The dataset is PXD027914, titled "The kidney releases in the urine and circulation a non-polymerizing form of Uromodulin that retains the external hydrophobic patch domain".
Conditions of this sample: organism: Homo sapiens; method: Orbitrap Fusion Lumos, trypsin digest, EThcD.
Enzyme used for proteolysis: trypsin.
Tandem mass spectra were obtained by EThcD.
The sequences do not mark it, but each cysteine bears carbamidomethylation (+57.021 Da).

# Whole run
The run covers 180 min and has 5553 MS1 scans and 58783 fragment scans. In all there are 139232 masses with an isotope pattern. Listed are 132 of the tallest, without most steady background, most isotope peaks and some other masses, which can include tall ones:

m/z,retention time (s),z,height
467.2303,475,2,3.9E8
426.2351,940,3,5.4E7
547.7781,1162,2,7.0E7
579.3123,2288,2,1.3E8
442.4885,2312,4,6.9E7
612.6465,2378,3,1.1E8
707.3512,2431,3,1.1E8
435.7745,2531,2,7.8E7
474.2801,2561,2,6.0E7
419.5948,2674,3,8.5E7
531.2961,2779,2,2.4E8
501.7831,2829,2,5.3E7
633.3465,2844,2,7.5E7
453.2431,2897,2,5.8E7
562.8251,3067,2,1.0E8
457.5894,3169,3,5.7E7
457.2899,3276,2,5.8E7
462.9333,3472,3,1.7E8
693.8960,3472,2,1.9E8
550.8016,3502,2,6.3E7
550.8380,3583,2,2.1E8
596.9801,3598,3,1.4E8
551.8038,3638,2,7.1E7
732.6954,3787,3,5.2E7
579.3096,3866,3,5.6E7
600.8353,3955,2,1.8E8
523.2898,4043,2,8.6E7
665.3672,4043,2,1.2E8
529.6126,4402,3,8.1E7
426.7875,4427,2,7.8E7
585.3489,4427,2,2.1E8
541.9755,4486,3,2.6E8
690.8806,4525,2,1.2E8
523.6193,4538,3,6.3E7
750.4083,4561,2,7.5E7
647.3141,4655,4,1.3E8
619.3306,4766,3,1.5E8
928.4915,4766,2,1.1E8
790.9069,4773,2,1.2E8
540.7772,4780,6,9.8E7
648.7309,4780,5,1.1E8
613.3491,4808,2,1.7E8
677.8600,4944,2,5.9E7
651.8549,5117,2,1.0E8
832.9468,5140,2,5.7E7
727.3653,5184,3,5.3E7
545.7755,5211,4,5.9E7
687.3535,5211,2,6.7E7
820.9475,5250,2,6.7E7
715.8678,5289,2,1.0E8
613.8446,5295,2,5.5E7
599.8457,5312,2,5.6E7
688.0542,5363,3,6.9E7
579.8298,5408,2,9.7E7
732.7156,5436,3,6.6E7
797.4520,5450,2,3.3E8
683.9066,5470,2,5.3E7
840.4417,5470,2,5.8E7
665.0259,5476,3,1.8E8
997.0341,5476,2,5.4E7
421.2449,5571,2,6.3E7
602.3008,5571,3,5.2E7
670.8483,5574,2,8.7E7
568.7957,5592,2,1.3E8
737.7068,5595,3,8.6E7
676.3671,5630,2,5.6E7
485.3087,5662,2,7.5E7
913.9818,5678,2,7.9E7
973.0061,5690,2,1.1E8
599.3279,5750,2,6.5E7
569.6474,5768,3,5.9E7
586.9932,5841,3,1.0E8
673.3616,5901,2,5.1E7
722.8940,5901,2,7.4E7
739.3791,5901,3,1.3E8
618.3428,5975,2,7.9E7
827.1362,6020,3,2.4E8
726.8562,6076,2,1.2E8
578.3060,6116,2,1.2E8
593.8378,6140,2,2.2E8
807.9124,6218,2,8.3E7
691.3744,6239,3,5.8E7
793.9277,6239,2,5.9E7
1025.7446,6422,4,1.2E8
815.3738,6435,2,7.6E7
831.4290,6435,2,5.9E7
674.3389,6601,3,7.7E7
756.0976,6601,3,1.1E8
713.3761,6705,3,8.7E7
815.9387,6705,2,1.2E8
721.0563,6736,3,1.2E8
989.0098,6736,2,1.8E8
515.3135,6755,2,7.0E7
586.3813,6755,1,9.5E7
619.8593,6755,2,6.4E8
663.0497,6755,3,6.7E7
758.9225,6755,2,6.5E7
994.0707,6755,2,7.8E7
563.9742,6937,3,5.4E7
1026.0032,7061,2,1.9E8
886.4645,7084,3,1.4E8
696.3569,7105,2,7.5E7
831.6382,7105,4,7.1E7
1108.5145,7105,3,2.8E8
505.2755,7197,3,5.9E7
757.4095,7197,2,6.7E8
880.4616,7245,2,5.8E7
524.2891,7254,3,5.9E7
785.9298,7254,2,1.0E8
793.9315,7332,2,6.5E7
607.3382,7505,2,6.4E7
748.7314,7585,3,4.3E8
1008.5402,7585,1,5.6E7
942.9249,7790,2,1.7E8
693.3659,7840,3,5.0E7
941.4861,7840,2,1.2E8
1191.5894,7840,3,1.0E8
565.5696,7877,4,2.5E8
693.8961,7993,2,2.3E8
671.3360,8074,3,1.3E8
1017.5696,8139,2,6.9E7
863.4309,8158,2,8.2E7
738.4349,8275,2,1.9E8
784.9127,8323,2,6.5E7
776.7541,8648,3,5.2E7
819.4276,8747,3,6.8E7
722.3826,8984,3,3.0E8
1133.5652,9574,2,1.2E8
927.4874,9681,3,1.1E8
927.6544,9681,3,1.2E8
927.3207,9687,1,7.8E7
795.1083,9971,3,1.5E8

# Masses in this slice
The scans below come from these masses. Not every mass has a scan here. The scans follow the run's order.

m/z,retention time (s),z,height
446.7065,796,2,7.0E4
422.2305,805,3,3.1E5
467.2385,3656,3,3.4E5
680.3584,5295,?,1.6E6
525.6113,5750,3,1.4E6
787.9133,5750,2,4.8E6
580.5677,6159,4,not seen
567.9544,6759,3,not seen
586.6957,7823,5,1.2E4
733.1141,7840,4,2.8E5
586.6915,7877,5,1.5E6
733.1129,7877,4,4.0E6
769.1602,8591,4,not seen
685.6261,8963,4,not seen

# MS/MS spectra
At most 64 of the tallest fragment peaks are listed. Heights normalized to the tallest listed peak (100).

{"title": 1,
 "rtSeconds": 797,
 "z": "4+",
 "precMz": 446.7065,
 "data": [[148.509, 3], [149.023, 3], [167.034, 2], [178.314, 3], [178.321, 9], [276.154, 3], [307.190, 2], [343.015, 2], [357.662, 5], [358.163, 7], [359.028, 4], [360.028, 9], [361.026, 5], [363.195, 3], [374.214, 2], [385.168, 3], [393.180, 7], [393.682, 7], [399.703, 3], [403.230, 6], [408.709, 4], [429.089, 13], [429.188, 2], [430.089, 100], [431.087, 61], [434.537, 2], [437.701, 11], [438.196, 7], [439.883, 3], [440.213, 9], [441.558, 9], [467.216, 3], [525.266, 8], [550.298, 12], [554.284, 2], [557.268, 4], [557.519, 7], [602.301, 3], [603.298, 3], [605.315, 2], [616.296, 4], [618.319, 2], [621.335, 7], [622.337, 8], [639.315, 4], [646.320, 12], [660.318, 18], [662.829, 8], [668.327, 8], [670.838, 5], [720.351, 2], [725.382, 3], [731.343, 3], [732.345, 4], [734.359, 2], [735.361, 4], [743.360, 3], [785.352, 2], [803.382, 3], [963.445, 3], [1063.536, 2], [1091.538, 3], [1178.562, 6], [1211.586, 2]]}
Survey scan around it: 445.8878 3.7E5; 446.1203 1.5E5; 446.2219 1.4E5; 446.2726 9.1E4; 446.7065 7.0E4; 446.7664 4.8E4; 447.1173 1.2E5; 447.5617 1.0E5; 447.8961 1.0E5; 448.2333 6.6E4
Possible identities: no reliable match

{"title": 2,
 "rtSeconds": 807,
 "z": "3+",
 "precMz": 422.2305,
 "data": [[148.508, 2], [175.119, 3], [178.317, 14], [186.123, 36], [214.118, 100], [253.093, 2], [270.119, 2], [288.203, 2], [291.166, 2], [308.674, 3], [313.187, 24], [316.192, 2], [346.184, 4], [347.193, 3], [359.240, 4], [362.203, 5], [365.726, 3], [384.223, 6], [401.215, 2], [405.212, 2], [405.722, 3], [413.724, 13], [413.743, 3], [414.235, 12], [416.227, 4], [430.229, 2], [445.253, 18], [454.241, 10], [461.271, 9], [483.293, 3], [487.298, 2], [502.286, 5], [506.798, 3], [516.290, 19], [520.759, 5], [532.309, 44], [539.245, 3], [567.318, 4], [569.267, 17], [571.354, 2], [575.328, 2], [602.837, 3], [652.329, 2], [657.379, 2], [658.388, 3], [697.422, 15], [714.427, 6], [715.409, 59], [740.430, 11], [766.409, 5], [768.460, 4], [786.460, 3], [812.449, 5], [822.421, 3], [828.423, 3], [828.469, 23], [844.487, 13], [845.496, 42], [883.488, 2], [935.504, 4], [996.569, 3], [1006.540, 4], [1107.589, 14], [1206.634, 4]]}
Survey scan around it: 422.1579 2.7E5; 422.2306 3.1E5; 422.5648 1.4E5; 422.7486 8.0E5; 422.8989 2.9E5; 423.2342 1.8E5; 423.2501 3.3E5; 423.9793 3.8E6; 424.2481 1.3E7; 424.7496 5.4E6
Possible identities:
  DHIADRPLATR (confident, 99%)
Marked peaks:
828.469 y_7
569.267 c_5
697.422 z_6
1107.589 c_10
454.241 c_4
812.449 z_7
935.504 c_8
1006.540 c_9
416.227 prec-H2O+++
567.318 z_10++
506.798 y_9++
996.569 z_9
175.119 y_1
822.421 c_7
253.093 b_2
575.328 y_10++
883.488 z_8
270.119 c_2
Probably mixed in: NVVAVASGK, charge 2, m/z 422.75; its peaks: b_2 214.118, y_3 291.166, b_3 313.187, y_4 362.203, b_4 384.223, y_5 461.271, b_5 483.293, y_6 532.309

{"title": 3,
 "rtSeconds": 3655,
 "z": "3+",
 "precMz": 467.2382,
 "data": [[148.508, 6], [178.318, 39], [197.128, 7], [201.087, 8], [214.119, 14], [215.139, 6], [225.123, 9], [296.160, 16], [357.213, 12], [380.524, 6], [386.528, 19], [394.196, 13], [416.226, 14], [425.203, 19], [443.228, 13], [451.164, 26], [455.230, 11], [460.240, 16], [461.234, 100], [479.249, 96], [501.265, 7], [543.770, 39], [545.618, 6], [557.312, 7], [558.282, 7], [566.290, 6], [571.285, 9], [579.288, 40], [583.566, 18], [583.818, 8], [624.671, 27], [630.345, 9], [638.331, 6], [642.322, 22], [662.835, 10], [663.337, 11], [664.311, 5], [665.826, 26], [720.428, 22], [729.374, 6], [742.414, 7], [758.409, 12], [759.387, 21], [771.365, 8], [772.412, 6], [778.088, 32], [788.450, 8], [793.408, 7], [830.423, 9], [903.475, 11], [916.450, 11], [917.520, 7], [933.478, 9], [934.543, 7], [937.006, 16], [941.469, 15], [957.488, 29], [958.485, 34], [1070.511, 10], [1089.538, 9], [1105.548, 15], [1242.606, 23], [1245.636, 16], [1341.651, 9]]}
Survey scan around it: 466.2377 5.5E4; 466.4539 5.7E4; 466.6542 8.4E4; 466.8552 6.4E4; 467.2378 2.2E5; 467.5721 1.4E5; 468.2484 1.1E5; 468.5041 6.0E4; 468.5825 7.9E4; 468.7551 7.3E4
Possible identities:
  ELAEGIEAQFHR (confident, 99%)
Marked peaks:
461.234 prec-H2O+++
479.249 y_8++
579.288 y_10++
543.770 y_9++
958.485 c_9
957.488 y_8
1242.606 c_11
642.322 z_5
759.387 c_7
425.203 b_4-H2O
386.528 y_10+++
296.160 z_2
460.240 c_4
1105.548 c_10
394.196 y_6++
443.228 z_3
1070.511 z_9
630.345 c_6
225.123 b_2-H2O
571.285 z_4
830.423 c_8
771.365 z_6
201.087 int(AE)
215.139 a_2

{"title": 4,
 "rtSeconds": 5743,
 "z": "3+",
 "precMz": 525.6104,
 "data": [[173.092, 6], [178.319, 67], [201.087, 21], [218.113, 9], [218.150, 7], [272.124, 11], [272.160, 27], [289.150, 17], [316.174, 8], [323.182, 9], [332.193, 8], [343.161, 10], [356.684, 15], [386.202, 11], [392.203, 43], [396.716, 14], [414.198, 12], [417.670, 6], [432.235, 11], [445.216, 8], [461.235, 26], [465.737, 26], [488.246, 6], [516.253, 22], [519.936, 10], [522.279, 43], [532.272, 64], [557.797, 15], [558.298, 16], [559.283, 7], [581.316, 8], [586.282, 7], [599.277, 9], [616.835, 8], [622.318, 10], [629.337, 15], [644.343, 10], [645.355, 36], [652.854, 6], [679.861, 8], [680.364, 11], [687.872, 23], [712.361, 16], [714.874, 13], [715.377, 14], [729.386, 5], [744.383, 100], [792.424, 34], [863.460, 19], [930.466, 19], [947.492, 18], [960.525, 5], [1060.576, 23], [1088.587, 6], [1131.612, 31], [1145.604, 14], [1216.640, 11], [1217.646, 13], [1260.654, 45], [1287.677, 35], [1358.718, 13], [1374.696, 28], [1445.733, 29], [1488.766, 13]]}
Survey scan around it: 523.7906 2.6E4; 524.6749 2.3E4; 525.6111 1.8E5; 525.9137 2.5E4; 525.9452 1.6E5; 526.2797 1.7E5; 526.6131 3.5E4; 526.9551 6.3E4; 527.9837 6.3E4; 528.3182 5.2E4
Possible identities:
  AEAAAGAGLAFLAENAK (confident, 99%)
Marked peaks:
744.383 z_16++
532.272 y_5
1260.654 c_14
645.355 y_6
1287.677 z_14
792.424 y_7
1131.612 c_13
1445.733 c_16
1374.696 c_15
461.235 y_4
687.872 y_15++
1060.576 c_12
516.253 z_5
201.087 b_2
930.466 b_11
863.460 y_8
947.492 c_11
289.150 c_3
712.361 b_9
629.337 z_6
1145.604 z_12
396.716 y_7++
1217.646 z_13+H
1358.718 z_15
1488.766 z_16+H
414.198 b_5
386.202 a_5
1216.640 z_13
432.235 y_8++
272.124 b_3
680.364 z_15++ iso1
519.936 prec-NH3+++
644.343 z_14++
343.161 b_4
323.182 y_6++
218.113 c_2
599.277 b_8
679.861 z_15++
332.193 y_3
581.316 y_12++
616.835 y_13++
445.216 z_4
316.174 z_3
559.283 c_7
218.150 y_2
488.246 c_6
173.092 a_2
1088.587 z_11
729.386 c_9
960.525 z_9

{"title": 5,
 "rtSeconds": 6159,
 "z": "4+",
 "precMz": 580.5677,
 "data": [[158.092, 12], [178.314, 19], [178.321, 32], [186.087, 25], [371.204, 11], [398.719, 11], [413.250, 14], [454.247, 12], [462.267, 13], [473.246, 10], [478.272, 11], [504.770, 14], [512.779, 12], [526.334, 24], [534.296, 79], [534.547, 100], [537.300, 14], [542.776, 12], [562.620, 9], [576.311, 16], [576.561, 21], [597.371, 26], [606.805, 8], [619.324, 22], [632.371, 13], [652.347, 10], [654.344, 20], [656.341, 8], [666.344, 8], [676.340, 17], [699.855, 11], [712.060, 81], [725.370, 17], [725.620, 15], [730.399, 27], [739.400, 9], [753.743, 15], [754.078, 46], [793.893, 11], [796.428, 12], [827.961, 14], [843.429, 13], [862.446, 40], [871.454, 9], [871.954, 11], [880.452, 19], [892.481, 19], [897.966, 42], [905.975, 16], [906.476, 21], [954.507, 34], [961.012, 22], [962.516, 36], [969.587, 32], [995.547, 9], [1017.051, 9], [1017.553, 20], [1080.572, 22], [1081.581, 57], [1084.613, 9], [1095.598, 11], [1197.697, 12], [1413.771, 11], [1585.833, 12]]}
Possible identities:
  NAPILAKPFDLDTLQEHIQR (confident, 99%)
Marked peaks:
712.060 y_18+++
534.296 b_10++
1081.581 c_19++
897.966 z_15++
862.446 z_14++
962.516 y_16++
954.507 z_16++
969.587 c_9
730.399 z_19+++
597.371 c_6
186.087 b_2
526.334 c_5
961.012 c_17++
576.561 prec-NH3++++ iso1
906.476 y_7-NH3
1017.553 c_18++
892.481 c_16++
676.340 z_11++
576.311 prec-NH3++++
905.975 y_15++
537.300 z_4
413.250 c_4
504.770 z_8++
827.961 c_15++
158.092 a_2
454.247 z_7++
1197.697 c_11
512.779 y_8++
1413.771 c_13
1084.613 c_10
666.344 z_5

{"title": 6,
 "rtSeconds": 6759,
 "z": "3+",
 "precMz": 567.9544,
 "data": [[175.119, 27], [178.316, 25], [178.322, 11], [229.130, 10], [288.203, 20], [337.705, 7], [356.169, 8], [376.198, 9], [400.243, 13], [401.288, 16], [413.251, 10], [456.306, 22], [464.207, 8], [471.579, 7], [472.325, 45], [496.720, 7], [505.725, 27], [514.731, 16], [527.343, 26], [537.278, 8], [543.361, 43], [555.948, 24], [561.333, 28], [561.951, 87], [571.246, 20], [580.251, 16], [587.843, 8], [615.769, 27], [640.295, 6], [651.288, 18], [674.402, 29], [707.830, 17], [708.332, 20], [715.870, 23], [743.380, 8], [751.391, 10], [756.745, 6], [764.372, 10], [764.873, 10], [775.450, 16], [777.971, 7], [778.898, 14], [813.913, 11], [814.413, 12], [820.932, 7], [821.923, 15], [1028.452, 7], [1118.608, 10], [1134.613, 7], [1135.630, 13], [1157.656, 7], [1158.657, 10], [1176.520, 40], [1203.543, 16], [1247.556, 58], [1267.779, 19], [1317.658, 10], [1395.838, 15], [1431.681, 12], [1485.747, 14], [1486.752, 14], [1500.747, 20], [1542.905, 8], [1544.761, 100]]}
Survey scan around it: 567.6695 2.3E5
Possible identities:
  EAAPEAAADTTMAALLR (confident, 99%)
Marked peaks:
1544.761 c_16
561.951 prec-H2O+++
1247.556 c_13
472.325 y_4
543.361 y_5
1176.520 c_12
674.402 y_6
175.119 y_1
527.343 z_5
715.870 y_14++
456.306 z_4
288.203 y_2
775.450 y_7
401.288 y_3
1486.752 z_15+H
1485.747 z_15
778.898 z_16++
1431.681 c_15
1317.658 z_13
751.391 y_15++
743.380 z_15++
337.705 y_6++
1028.452 b_11
640.295 b_7

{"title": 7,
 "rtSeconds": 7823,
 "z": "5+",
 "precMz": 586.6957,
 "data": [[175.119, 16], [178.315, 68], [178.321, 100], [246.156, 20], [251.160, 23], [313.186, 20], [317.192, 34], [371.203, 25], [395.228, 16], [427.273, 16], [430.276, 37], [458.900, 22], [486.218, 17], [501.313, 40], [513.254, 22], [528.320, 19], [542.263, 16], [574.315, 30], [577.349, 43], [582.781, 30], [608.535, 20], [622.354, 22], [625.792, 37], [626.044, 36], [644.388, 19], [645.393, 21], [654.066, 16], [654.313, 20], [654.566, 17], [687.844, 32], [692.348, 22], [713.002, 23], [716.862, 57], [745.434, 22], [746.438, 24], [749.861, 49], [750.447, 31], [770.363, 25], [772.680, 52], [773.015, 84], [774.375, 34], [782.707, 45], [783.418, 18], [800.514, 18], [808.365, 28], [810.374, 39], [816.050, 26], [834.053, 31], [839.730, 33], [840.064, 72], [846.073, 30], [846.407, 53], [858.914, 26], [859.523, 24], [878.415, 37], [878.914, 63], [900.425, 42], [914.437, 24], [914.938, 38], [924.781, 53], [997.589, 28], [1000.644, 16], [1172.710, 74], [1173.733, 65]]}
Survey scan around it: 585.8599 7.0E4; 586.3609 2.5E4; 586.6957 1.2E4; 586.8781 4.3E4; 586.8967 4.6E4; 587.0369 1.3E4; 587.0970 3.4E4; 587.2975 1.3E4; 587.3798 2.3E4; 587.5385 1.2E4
Possible identities:
  LTYAVGKDPDHAFDHDWFEAIALAAR (fairly confident, 90%)
Marked peaks:
773.015 b_20+++ iso1
840.064 c_22+++ iso1
716.862 c_13++
924.781 c_25+++
846.407 z_23+++ iso1
772.680 b_20+++
749.861 z_13++
900.425 c_16++
501.313 y_5
810.374 b_21+++
430.276 y_4
774.375 c_14++
317.192 y_3
839.730 c_22+++
834.053 b_22+++
750.447 c_7
574.315 y_10++
846.073 z_23+++
816.050 c_21+++
858.914 z_15++
770.363 z_20+++
251.160 y_5++
692.348 z_12++
622.354 c_6
246.156 y_2
175.119 y_1
395.228 c_3

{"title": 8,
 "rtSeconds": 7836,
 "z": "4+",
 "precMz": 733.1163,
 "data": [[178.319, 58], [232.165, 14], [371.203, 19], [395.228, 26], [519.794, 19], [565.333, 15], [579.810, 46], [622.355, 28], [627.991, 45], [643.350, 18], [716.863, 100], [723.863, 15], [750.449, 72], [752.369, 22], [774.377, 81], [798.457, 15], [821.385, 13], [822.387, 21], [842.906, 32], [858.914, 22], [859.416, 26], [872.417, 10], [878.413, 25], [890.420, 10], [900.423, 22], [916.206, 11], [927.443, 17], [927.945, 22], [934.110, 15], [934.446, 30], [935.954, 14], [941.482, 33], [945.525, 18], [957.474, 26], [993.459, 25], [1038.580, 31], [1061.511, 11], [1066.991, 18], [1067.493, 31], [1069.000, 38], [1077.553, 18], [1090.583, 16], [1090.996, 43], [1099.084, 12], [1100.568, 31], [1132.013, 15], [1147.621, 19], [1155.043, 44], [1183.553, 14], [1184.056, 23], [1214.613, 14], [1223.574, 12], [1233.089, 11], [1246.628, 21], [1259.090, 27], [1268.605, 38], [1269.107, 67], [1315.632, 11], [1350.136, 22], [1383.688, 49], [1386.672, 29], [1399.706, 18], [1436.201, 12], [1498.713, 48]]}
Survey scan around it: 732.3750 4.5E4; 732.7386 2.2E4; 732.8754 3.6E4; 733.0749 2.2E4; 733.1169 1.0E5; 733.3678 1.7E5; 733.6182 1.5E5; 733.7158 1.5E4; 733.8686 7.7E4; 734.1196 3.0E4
The same neutral mass as scan 7, at another charge and at about the same time. Shared peaks include scan 7's c_3, c_6, c_7, c_13++, c_14++, c_16++ and z_15++.
Possible identities:
  LTYAVGKDPDHAFDHDWFEAIALAAR (confident, 99%)
Marked peaks:
716.863 c_13++
774.377 c_14++
750.449 c_7
1383.688 z_12
1498.713 z_13
1155.043 z_20++
1090.996 z_19++
842.906 c_15++
1067.493 c_18++ iso1
934.446 z_25+++ iso1
1386.672 c_25++
622.355 c_6
1259.090 c_22++
859.416 z_15++ iso1
395.228 c_3
993.459 c_17++
1184.056 z_21++ iso1
1350.136 z_24++
927.945 z_16++ iso1
858.914 z_15++
900.423 c_16++
822.387 z_22+++
1246.628 z_11
1147.621 y_10
945.525 z_9
1066.991 c_18++
1077.553 c_10
1399.706 y_12
927.443 z_16++
565.333 c_5
798.457 z_8
934.110 z_25+++
232.165 c_2
1214.613 c_11
1183.553 z_21++
1223.574 c_21++
1233.089 z_22++
1315.632 c_23++

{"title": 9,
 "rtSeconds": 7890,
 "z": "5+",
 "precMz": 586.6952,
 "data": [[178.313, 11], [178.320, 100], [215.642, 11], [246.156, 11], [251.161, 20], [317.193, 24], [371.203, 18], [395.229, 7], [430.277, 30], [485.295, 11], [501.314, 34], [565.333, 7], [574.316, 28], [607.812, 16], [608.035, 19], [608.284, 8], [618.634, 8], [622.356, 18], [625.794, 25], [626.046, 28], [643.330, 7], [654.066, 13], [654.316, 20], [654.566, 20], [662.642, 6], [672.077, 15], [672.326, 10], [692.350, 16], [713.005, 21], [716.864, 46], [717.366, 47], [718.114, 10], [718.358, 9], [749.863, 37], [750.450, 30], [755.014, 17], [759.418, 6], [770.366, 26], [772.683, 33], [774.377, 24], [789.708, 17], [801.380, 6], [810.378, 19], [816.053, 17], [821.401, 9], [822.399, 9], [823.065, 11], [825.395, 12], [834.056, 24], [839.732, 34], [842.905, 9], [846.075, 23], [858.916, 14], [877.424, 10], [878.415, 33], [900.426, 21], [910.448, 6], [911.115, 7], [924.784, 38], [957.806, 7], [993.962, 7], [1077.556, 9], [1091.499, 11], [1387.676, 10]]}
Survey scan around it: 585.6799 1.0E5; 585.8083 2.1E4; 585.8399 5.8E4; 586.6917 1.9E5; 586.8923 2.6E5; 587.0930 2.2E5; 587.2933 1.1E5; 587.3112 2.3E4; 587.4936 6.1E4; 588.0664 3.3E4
The same precursor as scan 7. Shared peaks include that scan's y_5, y_5++, y_10++, z_12++, z_13++, z_15++, z_20+++ and z_23+++.
Possible identities:
  LTYAVGKDPDHAFDHDWFEAIALAAR (fairly confident, 90%)
Marked peaks:
717.366 c_13++ iso1
716.864 c_13++
924.784 c_25+++
749.863 z_13++
839.732 c_22+++
501.314 y_5
772.683 b_20+++
750.450 c_7
430.277 y_4
574.316 y_10++
770.366 z_20+++
834.056 b_22+++
774.377 c_14++
317.193 y_3
846.075 z_23+++
900.426 c_16++
251.161 y_5++
810.378 b_21+++
622.356 c_6
816.053 c_21+++
607.812 c_11++
692.350 z_12++
858.916 z_15++
825.395 b_15-H2O++
485.295 z_5
246.156 y_2
215.642 y_4++
877.424 c_23+++
822.399 z_22+++
842.905 c_15++
1077.556 c_10
618.634 z_16+++
565.333 c_5
395.229 c_3
643.330 c_12++
662.642 c_17+++

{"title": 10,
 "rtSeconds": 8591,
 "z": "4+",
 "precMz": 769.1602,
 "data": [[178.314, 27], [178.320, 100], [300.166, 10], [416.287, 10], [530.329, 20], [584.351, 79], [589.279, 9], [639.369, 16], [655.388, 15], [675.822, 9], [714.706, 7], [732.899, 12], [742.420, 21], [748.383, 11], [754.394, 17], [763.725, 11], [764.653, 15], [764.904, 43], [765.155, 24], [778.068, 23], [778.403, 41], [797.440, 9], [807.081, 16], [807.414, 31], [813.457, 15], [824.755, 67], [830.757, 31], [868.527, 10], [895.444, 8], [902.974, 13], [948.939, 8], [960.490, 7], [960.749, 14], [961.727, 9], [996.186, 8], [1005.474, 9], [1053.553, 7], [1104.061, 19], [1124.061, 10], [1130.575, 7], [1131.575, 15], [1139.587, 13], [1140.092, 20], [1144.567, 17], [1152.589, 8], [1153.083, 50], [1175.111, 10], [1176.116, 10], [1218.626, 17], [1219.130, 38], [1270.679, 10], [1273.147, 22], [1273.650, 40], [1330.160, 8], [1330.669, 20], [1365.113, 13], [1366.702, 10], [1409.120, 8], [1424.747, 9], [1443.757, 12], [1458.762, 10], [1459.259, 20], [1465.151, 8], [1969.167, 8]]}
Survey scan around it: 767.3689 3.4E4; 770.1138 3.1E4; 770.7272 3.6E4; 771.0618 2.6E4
Possible identities:
  ATLLNQPIDWTQLDHVTAATAASAPQLAR (confident, 99%)
Marked peaks:
584.351 y_5
764.904 prec-NH3++++
1273.650 z_24++ iso1
1219.130 c_23++ iso1
765.155 prec-NH3++++ iso1
1273.147 z_24++
742.420 y_7
530.329 c_5
1459.259 c_28++ iso1
1140.092 c_21++ iso1
1330.669 z_25++ iso1
1218.626 c_23++
639.369 z_6
813.457 y_8
655.388 y_6
764.653 prec-H2O++++
902.974 z_18++
1139.587 c_21++
732.899 y_15++
416.287 c_4
1175.111 c_22++
1270.679 c_11
1458.762 c_28++
1366.702 c_26++
868.527 c_8
797.440 z_8
996.186 z_28+++
1330.160 z_25++
1053.553 c_19++

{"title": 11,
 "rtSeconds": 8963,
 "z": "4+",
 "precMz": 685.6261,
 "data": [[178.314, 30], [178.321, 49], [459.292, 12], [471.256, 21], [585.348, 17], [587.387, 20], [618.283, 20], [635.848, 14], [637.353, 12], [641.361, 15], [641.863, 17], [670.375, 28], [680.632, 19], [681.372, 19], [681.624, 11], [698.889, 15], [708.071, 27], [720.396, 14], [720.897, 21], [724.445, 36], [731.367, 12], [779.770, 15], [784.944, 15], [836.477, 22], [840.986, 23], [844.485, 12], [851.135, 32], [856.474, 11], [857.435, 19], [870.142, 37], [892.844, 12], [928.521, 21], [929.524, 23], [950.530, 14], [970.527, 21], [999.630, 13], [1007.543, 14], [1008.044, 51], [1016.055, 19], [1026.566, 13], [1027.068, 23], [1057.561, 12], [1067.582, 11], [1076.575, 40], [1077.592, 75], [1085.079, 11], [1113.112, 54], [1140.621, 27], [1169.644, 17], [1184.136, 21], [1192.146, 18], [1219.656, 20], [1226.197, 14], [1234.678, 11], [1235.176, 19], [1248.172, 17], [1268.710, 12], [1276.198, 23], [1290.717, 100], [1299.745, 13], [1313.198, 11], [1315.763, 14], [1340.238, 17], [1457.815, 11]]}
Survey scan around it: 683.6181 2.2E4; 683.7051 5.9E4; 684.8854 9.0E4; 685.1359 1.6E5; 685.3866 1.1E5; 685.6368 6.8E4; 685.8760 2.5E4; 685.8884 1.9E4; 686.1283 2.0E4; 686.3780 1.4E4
Possible identities:
  VEKVTDILKEGQEVEVLVLDVDNR (fairly confident, 90%)
Marked peaks:
670.375 b_18+++
708.071 b_19+++
1184.136 z_21++
618.283 y_5
681.372 prec-NH3++++
1235.176 c_22++ iso1
857.435 y_15++
1192.146 y_21++
1248.172 z_22++
635.848 y_11++
1026.566 z_9
731.367 y_6
637.353 b_17+++
1234.678 c_22++
681.624 prec-NH3++++ iso1

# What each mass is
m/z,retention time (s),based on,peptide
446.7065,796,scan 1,unknown
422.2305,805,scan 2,DHIADRPLATR
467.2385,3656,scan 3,ELAEGIEAQFHR
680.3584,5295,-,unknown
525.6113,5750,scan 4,AEAAAGAGLAFLAENAK
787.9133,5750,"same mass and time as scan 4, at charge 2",AEAAAGAGLAFLAENAK
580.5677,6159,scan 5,NAPILAKPFDLDTLQEHIQR
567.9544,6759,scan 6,EAAPEAAADTTMAALLR
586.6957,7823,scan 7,LTYAVGKDPDHAFDHDWFEAIALAAR
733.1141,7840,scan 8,LTYAVGKDPDHAFDHDWFEAIALAAR
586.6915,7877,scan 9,LTYAVGKDPDHAFDHDWFEAIALAAR
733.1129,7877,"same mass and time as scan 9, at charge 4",LTYAVGKDPDHAFDHDWFEAIALAAR
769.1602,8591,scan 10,ATLLNQPIDWTQLDHVTAATAASAPQLAR
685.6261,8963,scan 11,VEKVTDILKEGQEVEVLVLDVDNR